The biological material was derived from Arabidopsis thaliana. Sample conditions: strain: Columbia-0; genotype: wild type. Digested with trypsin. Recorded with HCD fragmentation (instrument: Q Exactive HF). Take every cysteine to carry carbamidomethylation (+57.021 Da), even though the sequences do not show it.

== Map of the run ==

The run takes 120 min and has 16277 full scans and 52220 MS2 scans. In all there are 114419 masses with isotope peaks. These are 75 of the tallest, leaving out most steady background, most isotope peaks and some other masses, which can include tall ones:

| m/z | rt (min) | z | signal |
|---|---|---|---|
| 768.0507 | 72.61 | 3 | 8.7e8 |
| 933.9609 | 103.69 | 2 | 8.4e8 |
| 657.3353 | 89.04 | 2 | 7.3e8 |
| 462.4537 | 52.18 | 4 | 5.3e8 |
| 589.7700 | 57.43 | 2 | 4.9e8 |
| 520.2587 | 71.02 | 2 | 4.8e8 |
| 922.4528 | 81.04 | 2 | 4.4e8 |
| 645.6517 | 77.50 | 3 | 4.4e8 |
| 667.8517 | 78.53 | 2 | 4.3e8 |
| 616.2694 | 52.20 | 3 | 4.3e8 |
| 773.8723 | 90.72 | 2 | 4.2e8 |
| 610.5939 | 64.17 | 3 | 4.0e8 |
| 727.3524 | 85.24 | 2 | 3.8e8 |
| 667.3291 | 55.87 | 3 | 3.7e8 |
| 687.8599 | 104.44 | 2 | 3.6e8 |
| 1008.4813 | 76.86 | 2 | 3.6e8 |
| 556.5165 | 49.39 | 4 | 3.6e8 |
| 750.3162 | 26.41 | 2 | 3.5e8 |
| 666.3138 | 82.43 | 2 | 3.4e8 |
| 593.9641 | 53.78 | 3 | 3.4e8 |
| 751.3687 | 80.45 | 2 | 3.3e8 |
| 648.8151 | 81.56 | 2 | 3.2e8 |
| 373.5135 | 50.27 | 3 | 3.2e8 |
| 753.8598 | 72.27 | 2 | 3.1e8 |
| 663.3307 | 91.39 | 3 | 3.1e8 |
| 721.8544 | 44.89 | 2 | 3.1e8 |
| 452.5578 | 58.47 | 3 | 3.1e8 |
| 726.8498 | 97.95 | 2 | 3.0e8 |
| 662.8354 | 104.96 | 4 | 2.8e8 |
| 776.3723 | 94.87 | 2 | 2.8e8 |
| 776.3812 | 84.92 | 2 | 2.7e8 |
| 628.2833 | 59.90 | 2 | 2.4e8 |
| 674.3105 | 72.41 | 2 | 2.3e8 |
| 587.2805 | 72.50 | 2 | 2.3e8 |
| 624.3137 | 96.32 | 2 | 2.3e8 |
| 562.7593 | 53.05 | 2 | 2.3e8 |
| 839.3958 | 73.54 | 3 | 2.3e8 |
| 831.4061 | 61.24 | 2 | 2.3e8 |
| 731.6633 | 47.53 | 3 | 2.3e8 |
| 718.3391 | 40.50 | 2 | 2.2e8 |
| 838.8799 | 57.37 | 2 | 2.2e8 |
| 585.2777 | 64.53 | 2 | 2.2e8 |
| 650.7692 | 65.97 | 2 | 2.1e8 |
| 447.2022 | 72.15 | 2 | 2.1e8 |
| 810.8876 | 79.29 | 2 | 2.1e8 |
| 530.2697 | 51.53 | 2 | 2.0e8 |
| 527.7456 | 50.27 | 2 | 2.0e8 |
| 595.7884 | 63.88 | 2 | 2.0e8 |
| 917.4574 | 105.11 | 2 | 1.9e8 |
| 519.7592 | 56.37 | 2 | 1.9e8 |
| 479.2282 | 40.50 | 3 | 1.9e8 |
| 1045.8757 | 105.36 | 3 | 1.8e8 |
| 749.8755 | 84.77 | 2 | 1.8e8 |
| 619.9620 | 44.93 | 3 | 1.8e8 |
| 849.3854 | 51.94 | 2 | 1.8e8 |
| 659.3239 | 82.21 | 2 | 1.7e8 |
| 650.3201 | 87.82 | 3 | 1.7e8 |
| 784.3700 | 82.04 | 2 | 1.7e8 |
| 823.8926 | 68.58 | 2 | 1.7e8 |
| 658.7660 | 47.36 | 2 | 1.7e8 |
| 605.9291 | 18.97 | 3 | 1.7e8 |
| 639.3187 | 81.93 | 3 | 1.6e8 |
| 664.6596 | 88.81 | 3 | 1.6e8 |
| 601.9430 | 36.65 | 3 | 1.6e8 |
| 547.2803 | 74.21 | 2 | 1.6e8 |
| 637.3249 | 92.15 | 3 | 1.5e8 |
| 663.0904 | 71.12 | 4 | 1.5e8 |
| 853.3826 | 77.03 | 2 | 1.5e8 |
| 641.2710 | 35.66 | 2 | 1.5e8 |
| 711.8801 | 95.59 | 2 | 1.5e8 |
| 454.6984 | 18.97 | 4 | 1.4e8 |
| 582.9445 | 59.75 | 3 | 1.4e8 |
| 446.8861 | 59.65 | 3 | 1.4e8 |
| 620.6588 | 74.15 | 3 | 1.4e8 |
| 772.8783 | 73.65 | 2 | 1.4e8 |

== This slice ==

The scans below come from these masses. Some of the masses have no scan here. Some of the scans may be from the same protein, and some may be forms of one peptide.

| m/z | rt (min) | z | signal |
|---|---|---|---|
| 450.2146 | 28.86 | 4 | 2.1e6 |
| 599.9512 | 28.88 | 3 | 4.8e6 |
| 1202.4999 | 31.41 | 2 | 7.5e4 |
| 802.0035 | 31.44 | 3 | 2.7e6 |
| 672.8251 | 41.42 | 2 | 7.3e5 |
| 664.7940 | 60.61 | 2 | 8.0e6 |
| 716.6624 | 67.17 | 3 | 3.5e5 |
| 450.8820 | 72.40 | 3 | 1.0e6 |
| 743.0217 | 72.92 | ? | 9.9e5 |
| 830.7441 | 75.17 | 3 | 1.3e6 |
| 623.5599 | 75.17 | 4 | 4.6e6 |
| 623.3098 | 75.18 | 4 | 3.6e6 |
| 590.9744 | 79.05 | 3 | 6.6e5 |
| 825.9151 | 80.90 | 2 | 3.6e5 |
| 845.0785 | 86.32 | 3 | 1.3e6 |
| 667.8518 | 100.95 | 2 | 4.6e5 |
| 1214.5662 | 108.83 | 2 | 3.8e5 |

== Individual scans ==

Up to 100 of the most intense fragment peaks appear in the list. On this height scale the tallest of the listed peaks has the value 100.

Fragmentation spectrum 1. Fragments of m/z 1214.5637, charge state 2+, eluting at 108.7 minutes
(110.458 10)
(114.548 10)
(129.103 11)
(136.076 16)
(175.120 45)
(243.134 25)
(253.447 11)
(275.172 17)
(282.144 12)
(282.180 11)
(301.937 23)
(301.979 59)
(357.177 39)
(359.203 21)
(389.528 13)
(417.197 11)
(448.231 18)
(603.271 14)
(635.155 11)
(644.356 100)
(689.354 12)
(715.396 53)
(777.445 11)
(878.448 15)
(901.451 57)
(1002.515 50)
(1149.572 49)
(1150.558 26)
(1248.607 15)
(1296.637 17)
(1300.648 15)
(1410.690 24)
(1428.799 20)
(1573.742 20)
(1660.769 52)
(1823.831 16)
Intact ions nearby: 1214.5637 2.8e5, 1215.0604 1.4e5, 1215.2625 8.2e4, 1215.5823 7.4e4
Sequences that fit:
1) LENFTYSYNFFTGEAPVCLR, probability 0.99
Protein: Leucine-rich repeat extensin-like protein 3 (LRX3, Q9T0K5) (or a close relative)
Annotated peaks: 644.356 is y(5); 901.451 is y(8); 715.396 is y(6); 1660.769 is y(14); 1002.515 is y(9); 1149.572 is y(10); 175.120 is y(1); 357.177 is b(3); 243.134 is b(2); 1410.690 is y(12); 1573.742 is y(13); 448.231 is y(3); 1296.637 is y(11); 136.076 is imm. Y; 1823.831 is y(15)

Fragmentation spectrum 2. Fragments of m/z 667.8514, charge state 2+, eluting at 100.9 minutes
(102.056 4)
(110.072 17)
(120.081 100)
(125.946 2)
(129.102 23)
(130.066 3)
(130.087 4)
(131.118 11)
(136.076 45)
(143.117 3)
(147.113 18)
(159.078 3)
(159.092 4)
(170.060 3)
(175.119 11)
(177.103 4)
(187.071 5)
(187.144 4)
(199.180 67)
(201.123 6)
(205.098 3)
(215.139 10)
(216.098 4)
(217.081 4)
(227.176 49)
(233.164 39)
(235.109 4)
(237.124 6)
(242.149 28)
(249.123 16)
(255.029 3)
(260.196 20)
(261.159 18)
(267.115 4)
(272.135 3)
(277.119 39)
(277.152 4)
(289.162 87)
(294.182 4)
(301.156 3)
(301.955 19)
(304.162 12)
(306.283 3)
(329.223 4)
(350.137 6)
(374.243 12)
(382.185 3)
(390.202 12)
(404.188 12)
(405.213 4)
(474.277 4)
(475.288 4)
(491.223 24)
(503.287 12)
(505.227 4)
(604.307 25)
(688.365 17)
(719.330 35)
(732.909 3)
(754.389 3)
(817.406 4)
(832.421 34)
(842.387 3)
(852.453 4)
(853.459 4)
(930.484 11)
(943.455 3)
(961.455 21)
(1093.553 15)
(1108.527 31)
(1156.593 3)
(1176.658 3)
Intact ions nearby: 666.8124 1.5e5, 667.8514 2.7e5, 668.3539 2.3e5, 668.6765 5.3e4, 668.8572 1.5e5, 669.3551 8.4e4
Sequences that fit:
1) LLFELDLSN[Deamidated]NR, probability 0.99
Protein: Leucine-rich repeat extensin-like protein 3 (LRX3, Q9T0K5) (or a close relative)
Annotated peaks: 120.081 is imm. F; 289.162 is y(2); 199.180 is a(2); 227.176 is b(2); 233.164 is internal LF-28; 277.119 is internal FE; 719.330 is y(6); 832.421 is y(7); 1108.527 is y(9); 604.307 is y(5); 491.223 is y(4); 961.455 is y(8); 261.159 is internal LF; 249.123 is internal FE-28; 503.287 is b(4); 374.243 is b(3); 404.188 is y(3); 390.202 is internal LFE; 175.119 is y(1); 201.123 is internal LS; 475.288 is a(4); 505.227 is internal FELD; 102.056 is imm. E; 272.135 is y(2)-17; 943.455 is y(8)-18

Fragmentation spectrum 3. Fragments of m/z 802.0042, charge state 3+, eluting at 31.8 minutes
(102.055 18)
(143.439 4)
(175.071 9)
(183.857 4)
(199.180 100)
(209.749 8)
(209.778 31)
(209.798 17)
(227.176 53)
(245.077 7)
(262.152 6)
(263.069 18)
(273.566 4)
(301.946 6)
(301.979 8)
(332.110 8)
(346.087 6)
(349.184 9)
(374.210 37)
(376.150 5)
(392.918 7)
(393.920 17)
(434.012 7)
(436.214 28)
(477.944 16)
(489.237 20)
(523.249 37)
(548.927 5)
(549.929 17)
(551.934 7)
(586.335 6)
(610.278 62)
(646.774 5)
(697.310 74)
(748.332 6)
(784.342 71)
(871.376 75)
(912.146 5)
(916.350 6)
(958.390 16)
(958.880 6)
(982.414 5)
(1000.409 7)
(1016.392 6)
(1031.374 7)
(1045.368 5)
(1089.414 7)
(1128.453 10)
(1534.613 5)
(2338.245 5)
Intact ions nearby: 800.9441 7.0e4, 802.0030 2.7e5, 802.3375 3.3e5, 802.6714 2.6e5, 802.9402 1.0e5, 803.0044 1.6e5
Sequences that fit:
1) IIM[Oxidation]DPEKSEDDDESSSSSSSSR, probability 0.99
Protein: SEC12-like protein 2 (STL2P, Q39221)
Annotated peaks: 199.180 is a(2); 871.376 is y(9); 697.310 is y(7); 784.342 is y(8); 610.278 is y(6); 227.176 is b(2); 523.249 is y(5); 374.210 is b(3); 436.214 is y(4); 489.237 is b(4); 263.069 is internal M[Oxidation]D; 102.055 is imm. E; 958.390 is y(18)^2+; 175.071 is internal SS; 349.184 is y(3); 332.110 is internal SED; 1000.409 is y(10); 245.077 is internal ED; 1089.414 is y(20)^2+; 346.087 is internal DDD; 262.152 is y(2); 982.414 is y(10)-18; 376.150 is internal IM[Oxidation]D

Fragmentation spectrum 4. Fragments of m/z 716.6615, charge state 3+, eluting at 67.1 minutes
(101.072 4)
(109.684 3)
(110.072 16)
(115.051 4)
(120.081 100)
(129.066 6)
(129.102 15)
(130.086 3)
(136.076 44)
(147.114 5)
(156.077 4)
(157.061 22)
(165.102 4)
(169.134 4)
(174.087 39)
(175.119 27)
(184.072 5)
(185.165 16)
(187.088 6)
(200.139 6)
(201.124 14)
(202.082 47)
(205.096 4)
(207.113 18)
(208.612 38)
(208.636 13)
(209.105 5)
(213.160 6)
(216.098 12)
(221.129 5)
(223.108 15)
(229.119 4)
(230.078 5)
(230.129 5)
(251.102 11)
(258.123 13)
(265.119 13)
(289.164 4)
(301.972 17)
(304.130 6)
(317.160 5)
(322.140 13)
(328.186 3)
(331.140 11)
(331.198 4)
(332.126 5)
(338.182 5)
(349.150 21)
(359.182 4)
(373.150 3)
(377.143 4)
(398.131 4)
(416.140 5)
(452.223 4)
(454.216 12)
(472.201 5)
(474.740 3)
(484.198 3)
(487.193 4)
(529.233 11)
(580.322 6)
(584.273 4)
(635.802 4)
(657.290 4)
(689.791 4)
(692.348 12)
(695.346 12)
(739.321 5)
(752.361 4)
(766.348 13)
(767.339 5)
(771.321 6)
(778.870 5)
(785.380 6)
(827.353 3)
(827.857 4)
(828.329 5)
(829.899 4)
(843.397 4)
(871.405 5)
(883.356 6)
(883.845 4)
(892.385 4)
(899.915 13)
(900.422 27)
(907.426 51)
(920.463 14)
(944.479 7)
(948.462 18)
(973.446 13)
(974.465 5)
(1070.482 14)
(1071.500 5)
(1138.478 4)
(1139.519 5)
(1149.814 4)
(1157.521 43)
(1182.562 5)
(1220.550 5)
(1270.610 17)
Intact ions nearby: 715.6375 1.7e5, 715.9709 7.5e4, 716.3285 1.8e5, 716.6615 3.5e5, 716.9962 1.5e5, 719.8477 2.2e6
Sequences that fit:
1) NSFGGDGEIISYPDDKYNR via the M+1 peak, probability 0.99
Protein: hypothetical protein (AT9943_LOCUS11463, A0A7G2EN25)
Annotated peaks: 120.081 is imm. F; 907.426 is y(7); 202.082 is b(2); 136.076 is imm. Y; 1157.521 is y(9); 174.087 is a(2); 900.422 is y(16)^2+ 13C; 175.119 is y(1); 349.150 is b(3); 1270.610 is y(10); 223.108 is internal SY-28; 201.124 is internal IS; 1070.482 is y(8); 973.446 is y(17)^2+; 899.915 is y(16)^2+; 692.348 is y(11)^2+; 454.216 is y(7)^2+; 695.346 is y(5); 331.140 is b(3)-18; 251.102 is internal SY; 580.322 is y(4); 785.380 is y(13)^2+; 332.126 is b(3)-17; 184.072 is b(2)-18; 1139.519 is y(9)-18; 230.078 is internal GGD; 871.405 is y(15)^2+; 115.051 is internal GG; 452.223 is y(3); 205.096 is internal FG; 289.164 is y(2); 635.802 is y(10)^2+; 377.143 is internal FGGD

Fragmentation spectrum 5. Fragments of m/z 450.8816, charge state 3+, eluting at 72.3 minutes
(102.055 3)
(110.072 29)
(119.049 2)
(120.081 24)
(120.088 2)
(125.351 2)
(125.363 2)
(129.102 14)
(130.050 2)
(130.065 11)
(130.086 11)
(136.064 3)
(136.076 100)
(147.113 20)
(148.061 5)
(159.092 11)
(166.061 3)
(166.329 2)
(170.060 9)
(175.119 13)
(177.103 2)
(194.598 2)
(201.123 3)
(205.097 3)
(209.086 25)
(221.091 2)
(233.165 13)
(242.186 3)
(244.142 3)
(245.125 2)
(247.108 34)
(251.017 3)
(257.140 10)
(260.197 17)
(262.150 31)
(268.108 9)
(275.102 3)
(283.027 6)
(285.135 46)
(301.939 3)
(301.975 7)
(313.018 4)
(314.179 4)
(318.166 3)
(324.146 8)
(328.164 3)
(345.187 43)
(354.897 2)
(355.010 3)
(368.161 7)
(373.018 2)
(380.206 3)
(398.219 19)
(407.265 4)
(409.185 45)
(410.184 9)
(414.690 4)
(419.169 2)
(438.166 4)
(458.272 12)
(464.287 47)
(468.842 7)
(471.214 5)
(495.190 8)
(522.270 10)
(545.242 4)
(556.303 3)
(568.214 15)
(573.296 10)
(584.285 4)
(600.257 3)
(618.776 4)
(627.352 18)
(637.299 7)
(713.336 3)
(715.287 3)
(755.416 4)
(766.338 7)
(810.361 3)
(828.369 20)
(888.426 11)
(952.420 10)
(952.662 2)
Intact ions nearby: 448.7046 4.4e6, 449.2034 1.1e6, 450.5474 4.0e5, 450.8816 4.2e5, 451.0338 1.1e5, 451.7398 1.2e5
Sequences that fit:
1) LFHWEDIM[Oxidation]SR via the M+1 peak, probability 0.99
Protein: SEC12-like protein 2 (STL2P, Q39221)
Annotated peaks: 409.185 is y(3); 345.187 is y(3)-64; 262.150 is y(2); 110.072 is imm. H; 120.081 is imm. F; 828.369 is b(6); 398.219 is b(3); 568.214 is internal HWED; 175.119 is y(1); 233.165 is a(2); 458.272 is y(4)-64; 159.092 is imm. W; 888.426 is y(7)-64; 573.296 is y(5)-64; 522.270 is y(4); 952.420 is y(7); 766.338 is y(6); 637.299 is y(5); 471.214 is internal FHW; 414.690 is b(6)^2+; 545.242 is y(8)^2+; 618.776 is y(9)^2+; 600.257 is internal FHWE; 205.097 is y(3)^2+; 810.361 is b(6)-18; 380.206 is b(3)-18; 244.142 is y(2)-18; 713.336 is b(5); 102.055 is imm. E; 245.125 is y(2)-17

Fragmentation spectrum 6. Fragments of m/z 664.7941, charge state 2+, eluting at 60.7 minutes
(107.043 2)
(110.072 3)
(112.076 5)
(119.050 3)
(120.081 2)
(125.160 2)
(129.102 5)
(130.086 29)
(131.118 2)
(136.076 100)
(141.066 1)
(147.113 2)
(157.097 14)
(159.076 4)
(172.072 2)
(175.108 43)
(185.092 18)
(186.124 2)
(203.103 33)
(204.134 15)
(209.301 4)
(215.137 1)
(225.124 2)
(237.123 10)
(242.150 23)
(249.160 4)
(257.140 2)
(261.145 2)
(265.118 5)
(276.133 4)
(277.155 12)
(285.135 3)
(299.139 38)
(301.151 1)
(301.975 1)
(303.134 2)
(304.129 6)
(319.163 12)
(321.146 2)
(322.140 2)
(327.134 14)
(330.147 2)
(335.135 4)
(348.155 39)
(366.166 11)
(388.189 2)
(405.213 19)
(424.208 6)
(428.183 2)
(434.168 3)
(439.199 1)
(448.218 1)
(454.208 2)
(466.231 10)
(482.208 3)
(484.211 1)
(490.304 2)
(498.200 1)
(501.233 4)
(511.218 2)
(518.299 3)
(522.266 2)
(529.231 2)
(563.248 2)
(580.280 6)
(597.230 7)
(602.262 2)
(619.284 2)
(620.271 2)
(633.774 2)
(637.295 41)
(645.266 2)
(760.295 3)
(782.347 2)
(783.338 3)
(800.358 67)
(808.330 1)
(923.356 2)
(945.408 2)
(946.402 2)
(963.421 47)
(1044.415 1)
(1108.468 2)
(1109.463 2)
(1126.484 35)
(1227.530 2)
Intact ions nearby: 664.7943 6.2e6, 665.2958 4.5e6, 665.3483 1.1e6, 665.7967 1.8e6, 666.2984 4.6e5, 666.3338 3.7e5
Sequences that fit:
1) TTYYYGNFDGK, probability 0.99
Protein: hypothetical protein (AT9943_LOCUS11463, A0A7G2EN25)
Annotated peaks: 136.076 is imm. Y; 800.358 is y(7); 963.421 is y(8); 175.108 is a(2); 637.295 is y(6); 348.155 is b(3)-18; 299.139 is internal YY-28; 1126.484 is y(9); 203.103 is b(2); 130.086 is y(1)-17; 185.092 is b(2)-18; 204.134 is y(2); 327.134 is internal YY; 319.163 is y(3); 366.166 is b(3); 237.123 is internal TY-28; 466.231 is y(4); 265.118 is internal TY; 129.102 is y(1)-18; 501.233 is a(4); 335.135 is internal YGN; 783.338 is y(7)-17; 434.168 is internal GNFD; 529.231 is b(4); 428.183 is internal TYY; 147.113 is y(1); 511.218 is b(4)-18; 186.124 is y(2)-18; 782.347 is y(7)-18; 1109.463 is y(9)-17; 946.402 is y(8)-17; 172.072 is internal GN; 619.284 is y(6)-18; 563.248 is y(5)-17; 945.408 is y(8)-18; 620.271 is y(6)-17; 120.081 is imm. F; 1108.468 is y(9)-18; 1227.530 is y(10); 498.200 is internal YYGN; 301.151 is y(3)-18; 448.218 is y(4)-18

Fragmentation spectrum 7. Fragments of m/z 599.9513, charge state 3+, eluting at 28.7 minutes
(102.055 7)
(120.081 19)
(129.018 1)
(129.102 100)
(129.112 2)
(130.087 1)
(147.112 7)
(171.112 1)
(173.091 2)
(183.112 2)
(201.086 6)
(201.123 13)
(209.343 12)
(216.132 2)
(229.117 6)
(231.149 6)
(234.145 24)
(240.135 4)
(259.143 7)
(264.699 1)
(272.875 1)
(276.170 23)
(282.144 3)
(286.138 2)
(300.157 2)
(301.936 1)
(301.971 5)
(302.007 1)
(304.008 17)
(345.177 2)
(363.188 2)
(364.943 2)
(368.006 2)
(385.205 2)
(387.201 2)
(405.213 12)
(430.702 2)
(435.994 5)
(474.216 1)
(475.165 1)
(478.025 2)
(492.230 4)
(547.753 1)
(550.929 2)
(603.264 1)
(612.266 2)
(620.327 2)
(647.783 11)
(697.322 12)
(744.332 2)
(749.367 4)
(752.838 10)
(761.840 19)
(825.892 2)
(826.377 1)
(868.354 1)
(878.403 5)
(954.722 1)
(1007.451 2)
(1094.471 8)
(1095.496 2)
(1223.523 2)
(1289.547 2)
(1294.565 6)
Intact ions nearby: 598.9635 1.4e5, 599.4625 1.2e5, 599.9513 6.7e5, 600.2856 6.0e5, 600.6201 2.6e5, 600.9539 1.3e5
Sequences that fit:
1) FKEVAESEEEKEESK, probability 0.99
Protein: Ran-binding protein 1 homolog a (RANBP1A, Q9LMK7) (or a close relative)
Annotated peaks: 129.102 is y(1)-18; 234.145 is y(2); 276.170 is b(2); 761.840 is y(13)^2+; 120.081 is imm. F; 201.123 is internal EV-28; 405.213 is b(3); 697.322 is y(12)^2+; 647.783 is y(11)^2+; 752.838 is y(13)-18^2+; 1094.471 is y(9); 147.112 is y(1); 102.055 is imm. E; 259.143 is b(2)-17; 201.086 is internal AE; 1294.565 is y(11); 229.117 is internal EV; 878.403 is y(7); 492.230 is y(4); 749.367 is y(6); 282.144 is internal EVA-18; 620.327 is y(5); 825.892 is y(14)^2+; 1223.523 is y(10); 363.188 is y(3); 387.201 is b(3)-18; 550.929 is y(14)^3+; 216.132 is y(2)-18; 430.702 is y(7)-18^2+; 300.157 is internal EVA; 173.091 is y(3)-18^2+; 345.177 is y(3)-18; 612.266 is y(10)^2+; 1007.451 is y(8); 826.377 is b(14)^2+; 603.264 is y(10)-18^2+; 475.165 is internal ESEE; 130.087 is y(1)-17; 171.112 is internal VA; 474.216 is y(4)-18; 547.753 is y(9)^2+

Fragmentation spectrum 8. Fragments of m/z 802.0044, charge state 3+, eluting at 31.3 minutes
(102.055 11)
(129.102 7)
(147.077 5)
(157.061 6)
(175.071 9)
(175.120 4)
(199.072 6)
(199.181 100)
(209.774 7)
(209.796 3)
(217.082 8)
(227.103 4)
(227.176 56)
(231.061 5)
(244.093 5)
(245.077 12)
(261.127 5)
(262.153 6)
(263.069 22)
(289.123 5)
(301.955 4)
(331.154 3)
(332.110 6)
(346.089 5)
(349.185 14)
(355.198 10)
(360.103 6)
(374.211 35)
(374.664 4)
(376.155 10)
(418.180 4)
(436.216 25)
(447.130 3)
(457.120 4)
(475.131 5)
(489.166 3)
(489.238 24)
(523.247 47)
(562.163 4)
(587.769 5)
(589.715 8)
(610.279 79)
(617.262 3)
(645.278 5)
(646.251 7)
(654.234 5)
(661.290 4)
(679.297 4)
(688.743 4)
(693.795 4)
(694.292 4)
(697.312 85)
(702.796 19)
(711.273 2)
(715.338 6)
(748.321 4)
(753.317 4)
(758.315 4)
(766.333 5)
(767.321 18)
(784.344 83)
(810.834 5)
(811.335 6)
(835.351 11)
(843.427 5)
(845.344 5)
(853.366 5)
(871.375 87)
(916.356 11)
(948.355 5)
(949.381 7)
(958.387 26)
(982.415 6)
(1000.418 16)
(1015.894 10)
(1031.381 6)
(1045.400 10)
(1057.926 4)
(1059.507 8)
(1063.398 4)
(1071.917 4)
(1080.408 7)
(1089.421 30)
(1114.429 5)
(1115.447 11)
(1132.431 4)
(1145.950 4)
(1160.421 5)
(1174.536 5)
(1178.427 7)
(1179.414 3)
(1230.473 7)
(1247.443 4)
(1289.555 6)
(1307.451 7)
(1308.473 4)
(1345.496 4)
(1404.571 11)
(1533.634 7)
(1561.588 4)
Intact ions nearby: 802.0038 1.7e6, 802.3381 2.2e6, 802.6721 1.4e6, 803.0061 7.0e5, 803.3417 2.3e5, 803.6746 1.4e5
The same precursor as scan 3. The peaks in common include that scan's y(5), y(6), y(7), y(8), y(9), y(10), y(18)^2+ and y(20)^2+.
Sequences that fit:
1) IIM[Oxidation]DPEKSEDDDESSSSSSSSR, probability 0.99
Protein: SEC12-like protein 2 (STL2P, Q39221)
Annotated peaks: 199.181 is a(2); 871.375 is y(9); 697.312 is y(7); 784.344 is y(8); 610.279 is y(6); 227.176 is b(2); 523.247 is y(5); 374.211 is b(3); 1089.421 is y(20)^2+; 958.387 is y(18)^2+; 436.216 is y(4); 489.238 is b(4); 263.069 is internal M[Oxidation]D; 702.796 is b(12)^2+; 767.321 is b(13)^2+; 1000.418 is y(10); 349.185 is y(3); 245.077 is internal ED; 102.055 is imm. E; 1115.447 is y(11); 1404.571 is b(12); 376.155 is internal IM[Oxidation]D; 355.198 is internal PEK; 1015.894 is y(19)^2+; 175.071 is internal SS; 217.082 is internal SE; 1059.507 is b(9); 1080.408 is y(20)-18^2+; 949.381 is y(18)-18^2+; 1230.473 is y(12); 1533.634 is b(13); 982.415 is y(10)-18; 1289.555 is b(11); 262.153 is y(2); 715.338 is b(6); 360.103 is internal EDD; 811.335 is b(14)^2+ 13C; 157.061 is internal SS-18; 332.110 is internal SED; 199.072 is internal SE-18; 475.131 is internal EDDD; 645.278 is b(11)^2+; 147.077 is internal SS-28; 853.366 is y(9)-18; 231.061 is internal DD; 261.127 is internal IM[Oxidation]; 766.333 is y(8)-18; 843.427 is b(7); 1174.536 is b(10); 845.344 is y(16)^2+; 810.834 is b(14)^2+; 346.089 is internal DDD; 587.769 is b(10)^2+; 175.120 is y(1); 679.297 is y(7)-18; 758.315 is b(13)-18^2+; 1345.496 is y(13); 1071.917 is b(20)^2+; 694.292 is b(12)-17^2+; 227.103 is internal PE; 1145.950 is y(21)^2+; 1561.588 is y(15); 693.795 is b(12)-18^2+; 489.166 is internal M[Oxidation]DPE

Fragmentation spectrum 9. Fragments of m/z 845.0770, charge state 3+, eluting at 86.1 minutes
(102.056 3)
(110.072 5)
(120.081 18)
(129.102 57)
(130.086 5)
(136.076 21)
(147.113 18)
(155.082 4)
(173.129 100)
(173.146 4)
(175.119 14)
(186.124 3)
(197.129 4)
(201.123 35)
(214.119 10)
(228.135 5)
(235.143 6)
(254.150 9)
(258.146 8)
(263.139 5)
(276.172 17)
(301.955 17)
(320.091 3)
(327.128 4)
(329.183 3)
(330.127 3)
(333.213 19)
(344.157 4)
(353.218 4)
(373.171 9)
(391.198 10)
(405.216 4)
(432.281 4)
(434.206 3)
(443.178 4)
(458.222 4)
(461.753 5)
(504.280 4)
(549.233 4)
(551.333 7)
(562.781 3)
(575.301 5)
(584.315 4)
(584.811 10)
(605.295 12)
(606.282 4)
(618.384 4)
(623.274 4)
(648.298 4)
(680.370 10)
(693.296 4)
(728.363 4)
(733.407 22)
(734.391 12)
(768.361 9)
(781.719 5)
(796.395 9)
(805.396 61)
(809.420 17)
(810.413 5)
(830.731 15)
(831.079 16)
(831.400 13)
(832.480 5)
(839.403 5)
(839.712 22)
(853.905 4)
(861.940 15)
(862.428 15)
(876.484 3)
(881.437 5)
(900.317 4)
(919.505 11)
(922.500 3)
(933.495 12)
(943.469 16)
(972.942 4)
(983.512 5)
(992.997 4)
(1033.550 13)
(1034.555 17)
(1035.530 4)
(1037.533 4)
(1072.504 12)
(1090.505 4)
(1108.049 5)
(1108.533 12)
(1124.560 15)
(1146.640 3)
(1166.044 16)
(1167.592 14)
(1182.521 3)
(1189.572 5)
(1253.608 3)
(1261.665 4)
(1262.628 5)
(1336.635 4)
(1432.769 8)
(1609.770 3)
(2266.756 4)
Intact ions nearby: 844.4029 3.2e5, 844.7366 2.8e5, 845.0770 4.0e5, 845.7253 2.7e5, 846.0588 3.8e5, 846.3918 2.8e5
Sequences that fit: unassigned

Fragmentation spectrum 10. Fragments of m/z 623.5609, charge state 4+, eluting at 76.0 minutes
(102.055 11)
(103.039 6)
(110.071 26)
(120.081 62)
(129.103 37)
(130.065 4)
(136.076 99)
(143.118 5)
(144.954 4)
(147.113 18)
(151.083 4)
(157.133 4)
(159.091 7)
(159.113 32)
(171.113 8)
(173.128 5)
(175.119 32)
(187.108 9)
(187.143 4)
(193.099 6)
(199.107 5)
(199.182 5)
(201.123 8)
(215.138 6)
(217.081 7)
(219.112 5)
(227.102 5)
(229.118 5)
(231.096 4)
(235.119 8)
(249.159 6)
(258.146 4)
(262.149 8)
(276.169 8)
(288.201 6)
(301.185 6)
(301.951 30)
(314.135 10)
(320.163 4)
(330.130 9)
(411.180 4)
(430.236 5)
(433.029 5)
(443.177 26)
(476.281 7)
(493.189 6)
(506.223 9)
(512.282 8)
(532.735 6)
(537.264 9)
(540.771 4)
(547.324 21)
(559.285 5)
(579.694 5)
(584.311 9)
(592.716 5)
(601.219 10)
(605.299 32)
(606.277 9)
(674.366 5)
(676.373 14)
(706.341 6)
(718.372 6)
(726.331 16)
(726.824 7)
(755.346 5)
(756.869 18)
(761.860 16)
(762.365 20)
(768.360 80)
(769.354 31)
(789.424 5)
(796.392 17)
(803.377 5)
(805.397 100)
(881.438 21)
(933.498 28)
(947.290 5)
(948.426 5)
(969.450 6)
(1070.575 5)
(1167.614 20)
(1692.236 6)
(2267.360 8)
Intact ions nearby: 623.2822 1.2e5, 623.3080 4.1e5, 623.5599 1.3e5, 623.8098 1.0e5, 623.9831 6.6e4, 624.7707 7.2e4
Sequences that fit:
1) FKDDVYLPTDEPHGSIEATLSR via the M+1 peak, probability 0.99
Protein: Uricase (At2g26230, O04420)
Annotated peaks: 805.397 is y(15)^2+; 136.076 is imm. Y; 768.360 is b(6); 120.081 is imm. F; 605.299 is b(5); 175.119 is y(1); 933.498 is y(9); 110.071 is imm. H; 443.177 is internal PTDE; 881.438 is b(7); 547.324 is y(5); 1167.614 is y(11); 756.869 is y(14)^2+; 796.392 is y(15)-18^2+; 676.373 is y(6); 102.055 is imm. E; 314.135 is internal PTD; 537.264 is y(15)^3+; 330.130 is internal DDV; 584.311 is y(11)^2+; 506.223 is b(4); 201.123 is internal SI; 262.149 is y(2); 276.169 is b(2); 171.113 is internal PT-28; 235.119 is internal PH; 217.081 is internal TD; 476.281 is y(4); 706.341 is y(13)^2+; 215.138 is internal TL; 430.236 is y(8)-17^2+; 173.128 is internal SI-28; 199.107 is internal PT; 1070.575 is y(10); 227.102 is internal EP; 187.143 is internal TL-28; 258.146 is internal GSI

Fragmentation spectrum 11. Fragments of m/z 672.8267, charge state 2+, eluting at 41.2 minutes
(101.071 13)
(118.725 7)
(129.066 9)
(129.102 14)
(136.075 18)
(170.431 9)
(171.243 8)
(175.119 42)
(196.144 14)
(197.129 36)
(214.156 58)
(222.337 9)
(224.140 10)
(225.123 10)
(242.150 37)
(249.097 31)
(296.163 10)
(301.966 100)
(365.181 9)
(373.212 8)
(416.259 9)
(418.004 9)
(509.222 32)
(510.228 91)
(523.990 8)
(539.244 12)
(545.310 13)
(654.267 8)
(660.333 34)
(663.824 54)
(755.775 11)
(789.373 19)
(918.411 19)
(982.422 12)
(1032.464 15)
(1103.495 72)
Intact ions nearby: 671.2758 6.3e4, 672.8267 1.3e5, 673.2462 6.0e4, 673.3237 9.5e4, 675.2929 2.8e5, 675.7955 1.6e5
Sequences that fit:
1) QLANEEDEQLR, probability 0.99
Protein: Uncharacterized protein T17J13.100 (T17J13.100, Q9M1R0)
Annotated peaks: 1103.495 is y(9); 214.156 is a(2); 663.824 is p-18^2+; 175.119 is y(1); 242.150 is b(2); 660.333 is y(5); 789.373 is y(6); 918.411 is y(7); 1032.464 is y(8); 101.071 is a(1); 545.310 is y(4); 539.244 is b(5)-17; 225.123 is b(2)-17; 296.163 is b(3)-17; 224.140 is b(2)-18; 416.259 is y(3)

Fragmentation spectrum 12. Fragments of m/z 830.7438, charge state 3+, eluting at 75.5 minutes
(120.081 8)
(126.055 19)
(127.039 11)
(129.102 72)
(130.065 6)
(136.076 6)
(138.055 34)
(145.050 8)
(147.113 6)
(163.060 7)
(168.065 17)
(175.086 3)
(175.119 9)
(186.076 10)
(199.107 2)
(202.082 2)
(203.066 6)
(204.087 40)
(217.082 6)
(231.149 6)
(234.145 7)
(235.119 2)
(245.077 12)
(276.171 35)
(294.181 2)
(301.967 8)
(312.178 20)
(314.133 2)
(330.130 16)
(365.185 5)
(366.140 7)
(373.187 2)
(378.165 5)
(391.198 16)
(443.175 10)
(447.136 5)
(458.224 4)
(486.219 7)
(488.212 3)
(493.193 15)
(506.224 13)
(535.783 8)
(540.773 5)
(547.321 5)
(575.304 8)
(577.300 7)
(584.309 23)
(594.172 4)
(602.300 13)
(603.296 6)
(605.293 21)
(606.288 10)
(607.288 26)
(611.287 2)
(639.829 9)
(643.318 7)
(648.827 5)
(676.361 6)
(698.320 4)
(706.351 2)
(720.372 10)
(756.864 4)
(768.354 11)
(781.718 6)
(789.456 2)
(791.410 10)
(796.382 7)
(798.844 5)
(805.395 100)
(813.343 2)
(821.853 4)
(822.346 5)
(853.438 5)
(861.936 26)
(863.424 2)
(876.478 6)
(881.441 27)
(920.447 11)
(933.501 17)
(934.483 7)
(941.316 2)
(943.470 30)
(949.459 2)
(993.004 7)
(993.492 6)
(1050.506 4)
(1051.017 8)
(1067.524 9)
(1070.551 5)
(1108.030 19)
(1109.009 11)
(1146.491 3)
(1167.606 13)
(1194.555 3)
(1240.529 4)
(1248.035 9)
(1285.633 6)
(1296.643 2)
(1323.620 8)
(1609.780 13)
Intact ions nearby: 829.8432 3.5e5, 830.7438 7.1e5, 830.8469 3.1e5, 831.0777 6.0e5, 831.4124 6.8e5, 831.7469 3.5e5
Sequences that fit:
1) FKDDVYLPTDEPHGSIEATLSR, probability 0.99
Protein: Uricase (At2g26230, O04420)
Annotated peaks: 805.395 is y(15)^2+; 276.171 is b(2); 943.470 is y(17)^2+; 881.441 is b(7); 861.936 is y(16)^2+; 584.309 is y(11)^2+; 605.293 is b(5); 1108.030 is y(20)^2+; 933.501 is y(9); 391.198 is b(3); 330.130 is internal DDV; 493.193 is internal DDVY; 506.224 is b(4); 1167.606 is y(11); 1609.780 is y(15); 245.077 is internal DE; 768.354 is b(6); 443.175 is internal PTDE; 639.829 is y(12)-18^2+; 175.119 is y(1); 1323.620 is b(11); 120.081 is imm. F; 575.304 is y(11)-18^2+; 535.783 is y(10)^2+; 577.300 is a(5); 796.382 is y(15)-18^2+; 993.004 is y(18)^2+; 781.718 is y(21)^3+; 136.076 is imm. Y; 676.361 is y(6); 217.082 is internal TD; 876.478 is y(8); 547.321 is y(5); 378.165 is internal DVY; 648.827 is y(12)^2+; 1070.551 is y(10); 756.864 is y(14)^2+; 458.224 is internal KDDV; 1050.506 is y(19)^2+; 488.212 is b(4)-18; 314.133 is internal PTD; 1296.643 is y(12); 863.424 is b(7)-18; 373.187 is b(3)-18; 706.351 is y(13)^2+; 199.107 is internal PT; 235.119 is internal PH
Likely co-fragmented peptide: SDEDM[Oxidation]FEAIGNAMSK, 2+, precursor 830.85. Ions: 147.113 is y(1); 203.066 is b(2); 234.145 is y(2); 365.185 is y(3); 447.136 is b(4); 594.172 is b(5); 607.288 is y(6); 720.372 is y(7); 791.410 is y(8); 920.447 is y(9); 941.316 is b(8); 1067.524 is y(10)

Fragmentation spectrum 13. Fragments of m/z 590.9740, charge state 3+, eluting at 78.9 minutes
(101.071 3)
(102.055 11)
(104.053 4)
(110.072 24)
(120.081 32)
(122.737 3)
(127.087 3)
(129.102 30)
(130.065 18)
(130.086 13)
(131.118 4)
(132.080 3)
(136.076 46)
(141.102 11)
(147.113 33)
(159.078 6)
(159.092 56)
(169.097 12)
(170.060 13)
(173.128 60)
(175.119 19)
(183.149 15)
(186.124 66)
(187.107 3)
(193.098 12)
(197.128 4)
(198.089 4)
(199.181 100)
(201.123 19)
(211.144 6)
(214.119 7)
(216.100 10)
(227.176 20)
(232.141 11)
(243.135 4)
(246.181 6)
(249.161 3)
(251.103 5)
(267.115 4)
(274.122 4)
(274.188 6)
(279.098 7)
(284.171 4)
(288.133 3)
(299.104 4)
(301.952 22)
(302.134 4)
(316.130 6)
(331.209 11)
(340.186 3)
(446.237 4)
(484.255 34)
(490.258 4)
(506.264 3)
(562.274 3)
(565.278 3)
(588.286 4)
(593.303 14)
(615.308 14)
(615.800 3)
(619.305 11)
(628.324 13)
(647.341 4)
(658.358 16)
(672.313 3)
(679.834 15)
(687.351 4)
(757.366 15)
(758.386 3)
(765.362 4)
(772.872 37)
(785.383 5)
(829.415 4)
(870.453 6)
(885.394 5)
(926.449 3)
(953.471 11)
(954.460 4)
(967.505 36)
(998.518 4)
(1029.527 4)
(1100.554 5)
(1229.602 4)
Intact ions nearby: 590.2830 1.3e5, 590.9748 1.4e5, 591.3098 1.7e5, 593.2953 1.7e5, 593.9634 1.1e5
Sequences that fit:
1) LLWEEAENKPEWVK, probability 0.99
Protein: Beta-1,4-xylosyltransferase IRX14 (IRX14, Q8L707)
Annotated peaks: 199.181 is a(2); 159.092 is imm. W; 772.872 is y(12)^2+; 147.113 is y(1); 129.102 is y(1)-18; 227.176 is b(2); 658.358 is y(5); 679.834 is y(11)^2+; 615.308 is y(10)^2+; 130.086 is y(1)-17; 102.055 is imm. E; 246.181 is y(2); 1100.554 is y(9); 1029.527 is y(8); 829.415 is y(13)^2+; 1229.602 is y(10); 506.264 is y(8)-18^2+

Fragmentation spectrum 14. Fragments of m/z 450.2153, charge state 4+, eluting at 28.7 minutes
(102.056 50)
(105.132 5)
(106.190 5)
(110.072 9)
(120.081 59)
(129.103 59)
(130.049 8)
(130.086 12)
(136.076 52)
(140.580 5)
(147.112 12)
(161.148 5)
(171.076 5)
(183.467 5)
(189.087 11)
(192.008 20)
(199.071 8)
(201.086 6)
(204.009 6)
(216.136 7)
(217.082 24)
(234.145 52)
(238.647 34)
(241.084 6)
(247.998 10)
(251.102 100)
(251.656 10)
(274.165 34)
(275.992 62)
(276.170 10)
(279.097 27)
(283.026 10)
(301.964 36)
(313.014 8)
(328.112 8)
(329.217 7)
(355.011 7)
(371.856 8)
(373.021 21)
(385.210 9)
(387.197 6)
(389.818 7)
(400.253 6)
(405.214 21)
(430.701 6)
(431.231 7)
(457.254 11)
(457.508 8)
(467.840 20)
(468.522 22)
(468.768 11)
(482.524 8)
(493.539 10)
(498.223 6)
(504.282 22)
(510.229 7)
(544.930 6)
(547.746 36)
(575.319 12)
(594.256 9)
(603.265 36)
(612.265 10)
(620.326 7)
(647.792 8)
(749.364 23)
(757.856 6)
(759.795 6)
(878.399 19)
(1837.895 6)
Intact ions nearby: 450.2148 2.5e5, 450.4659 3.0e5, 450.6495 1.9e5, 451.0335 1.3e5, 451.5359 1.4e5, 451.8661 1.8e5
The same neutral mass as scan 7, in a different charge state and at about the same time. Recurring here: scan 7's y(1), y(2), y(5), y(6), y(7), y(9)^2+, y(10)^2+ and y(11)^2+.
Sequences that fit:
1) FKEVAESEEEKEESK, probability 0.99
Protein: Ran-binding protein 1 homolog a (RANBP1A, Q9LMK7) (or a close relative)
Annotated peaks: 120.081 is imm. F; 129.103 is y(1)-18; 234.145 is y(2); 102.056 is imm. E; 603.265 is y(10)-18^2+; 547.746 is y(9)^2+; 749.364 is y(6); 504.282 is b(4); 405.214 is b(3); 878.399 is y(7); 147.112 is y(1); 575.319 is b(5); 130.086 is y(1)-17; 612.265 is y(10)^2+; 276.170 is b(2); 647.792 is y(11)^2+; 620.326 is y(5); 216.136 is y(2)-18; 430.701 is y(7)-18^2+; 387.197 is b(3)-18

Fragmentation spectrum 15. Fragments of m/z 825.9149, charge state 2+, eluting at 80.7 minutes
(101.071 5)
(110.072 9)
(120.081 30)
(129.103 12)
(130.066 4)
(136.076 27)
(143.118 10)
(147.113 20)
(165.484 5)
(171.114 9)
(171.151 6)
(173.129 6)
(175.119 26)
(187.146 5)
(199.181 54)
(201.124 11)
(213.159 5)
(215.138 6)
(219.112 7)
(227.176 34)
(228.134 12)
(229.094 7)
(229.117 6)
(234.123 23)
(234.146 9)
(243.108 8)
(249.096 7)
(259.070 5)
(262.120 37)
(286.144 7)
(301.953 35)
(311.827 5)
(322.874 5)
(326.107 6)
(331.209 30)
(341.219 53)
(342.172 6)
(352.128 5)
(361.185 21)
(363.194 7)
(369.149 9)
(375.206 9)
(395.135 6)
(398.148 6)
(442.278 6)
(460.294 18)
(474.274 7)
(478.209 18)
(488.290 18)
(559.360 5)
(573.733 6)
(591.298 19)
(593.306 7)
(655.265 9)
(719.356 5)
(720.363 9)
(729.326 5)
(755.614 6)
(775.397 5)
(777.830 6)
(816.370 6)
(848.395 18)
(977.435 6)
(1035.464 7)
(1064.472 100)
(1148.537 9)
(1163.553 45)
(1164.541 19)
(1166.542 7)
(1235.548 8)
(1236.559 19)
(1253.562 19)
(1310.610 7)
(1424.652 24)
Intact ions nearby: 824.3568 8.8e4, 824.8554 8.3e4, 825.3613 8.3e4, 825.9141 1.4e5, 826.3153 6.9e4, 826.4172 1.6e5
Sequences that fit:
1) LLNFVSEEQLDESK, probability 0.99
Protein: Uncharacterized protein T17J13.100 (T17J13.100, Q9M1R0)
Annotated peaks: 1064.472 is y(9); 199.181 is a(2); 341.219 is b(3); 1163.553 is y(10); 262.120 is internal NF; 227.176 is b(2); 120.081 is imm. F; 1424.652 is y(12); 234.123 is internal NF-28; 361.185 is internal NFV; 147.113 is y(1); 591.298 is y(5); 848.395 is y(7); 460.294 is a(4); 488.290 is b(4); 478.209 is y(4); 129.103 is y(1)-18; 228.134 is internal LN; 201.124 is internal LD-28; 375.206 is internal LNF; 234.146 is y(2); 363.194 is y(3); 1310.610 is y(11); 474.274 is internal LNFV; 229.117 is internal LD; 977.435 is y(8); 719.356 is y(6); 101.071 is imm. Q

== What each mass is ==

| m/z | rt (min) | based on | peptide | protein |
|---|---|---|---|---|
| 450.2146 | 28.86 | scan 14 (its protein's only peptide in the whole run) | FKEVAESEEEKEESK | RANBP1A (or a close relative) (rests on one peptide) |
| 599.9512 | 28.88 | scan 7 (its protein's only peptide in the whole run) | FKEVAESEEEKEESK | RANBP1A (or a close relative) (rests on one peptide) |
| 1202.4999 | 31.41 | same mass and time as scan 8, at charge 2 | IIM[Oxidation]DPEKSEDDDESSSSSSSSR | STL2P |
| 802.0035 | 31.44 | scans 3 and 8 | IIM[Oxidation]DPEKSEDDDESSSSSSSSR | STL2P |
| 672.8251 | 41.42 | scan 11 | QLANEEDEQLR | T17J13.100 |
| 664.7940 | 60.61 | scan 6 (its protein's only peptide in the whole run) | TTYYYGNFDGK | hypothetical protein (A0A7G2EN25) (rests on one peptide) |
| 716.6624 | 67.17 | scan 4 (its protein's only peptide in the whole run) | NSFGGDGEIISYPDDKYNR via the M+1 peak | hypothetical protein (A0A7G2EN25) (rests on one peptide) |
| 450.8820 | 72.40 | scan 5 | LFHWEDIM[Oxidation]SR via the M+1 peak | STL2P |
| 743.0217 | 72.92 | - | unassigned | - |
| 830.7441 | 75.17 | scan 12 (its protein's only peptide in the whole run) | FKDDVYLPTDEPHGSIEATLSR | At2g26230 (rests on one peptide) |
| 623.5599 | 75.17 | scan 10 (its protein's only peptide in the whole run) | FKDDVYLPTDEPHGSIEATLSR via the M+1 peak | At2g26230 (rests on one peptide) |
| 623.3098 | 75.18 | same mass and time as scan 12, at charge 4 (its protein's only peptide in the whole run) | FKDDVYLPTDEPHGSIEATLSR | At2g26230 (rests on one peptide) |
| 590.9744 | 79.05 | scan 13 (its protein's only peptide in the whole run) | LLWEEAENKPEWVK | IRX14 (rests on one peptide) |
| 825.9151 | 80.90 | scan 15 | LLNFVSEEQLDESK | T17J13.100 |
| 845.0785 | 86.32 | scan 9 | unassigned | - |
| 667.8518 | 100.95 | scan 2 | LLFELDLSN[Deamidated]NR | LRX3 (or a close relative) |
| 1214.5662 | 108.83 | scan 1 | LENFTYSYNFFTGEAPVCLR | LRX3 (or a close relative) |

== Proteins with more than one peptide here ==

- Scans 1 and 2: 2 peptides of Leucine-rich repeat extensin-like protein 3 (LRX3, Q9T0K5). These scans cover residues 163-173 and 330-349 of its 760 residues. Each could also come from a close relative.
- Scans 3, 5 and 8: 2 peptides of SEC12-like protein 2 (STL2P, Q39221). These scans cover residues 36-57 and 126-135 of its 393 residues.
- Scans 4 and 6: 2 peptides of hypothetical protein (AT9943_LOCUS11463, A0A7G2EN25). These scans cover residues 114-124 and 213-231 of its 539 residues.
- Scans 11 and 15: 2 peptides of Uncharacterized protein T17J13.100 (T17J13.100, Q9M1R0). These scans cover residues 11-24 and 117-127 of its 241 residues.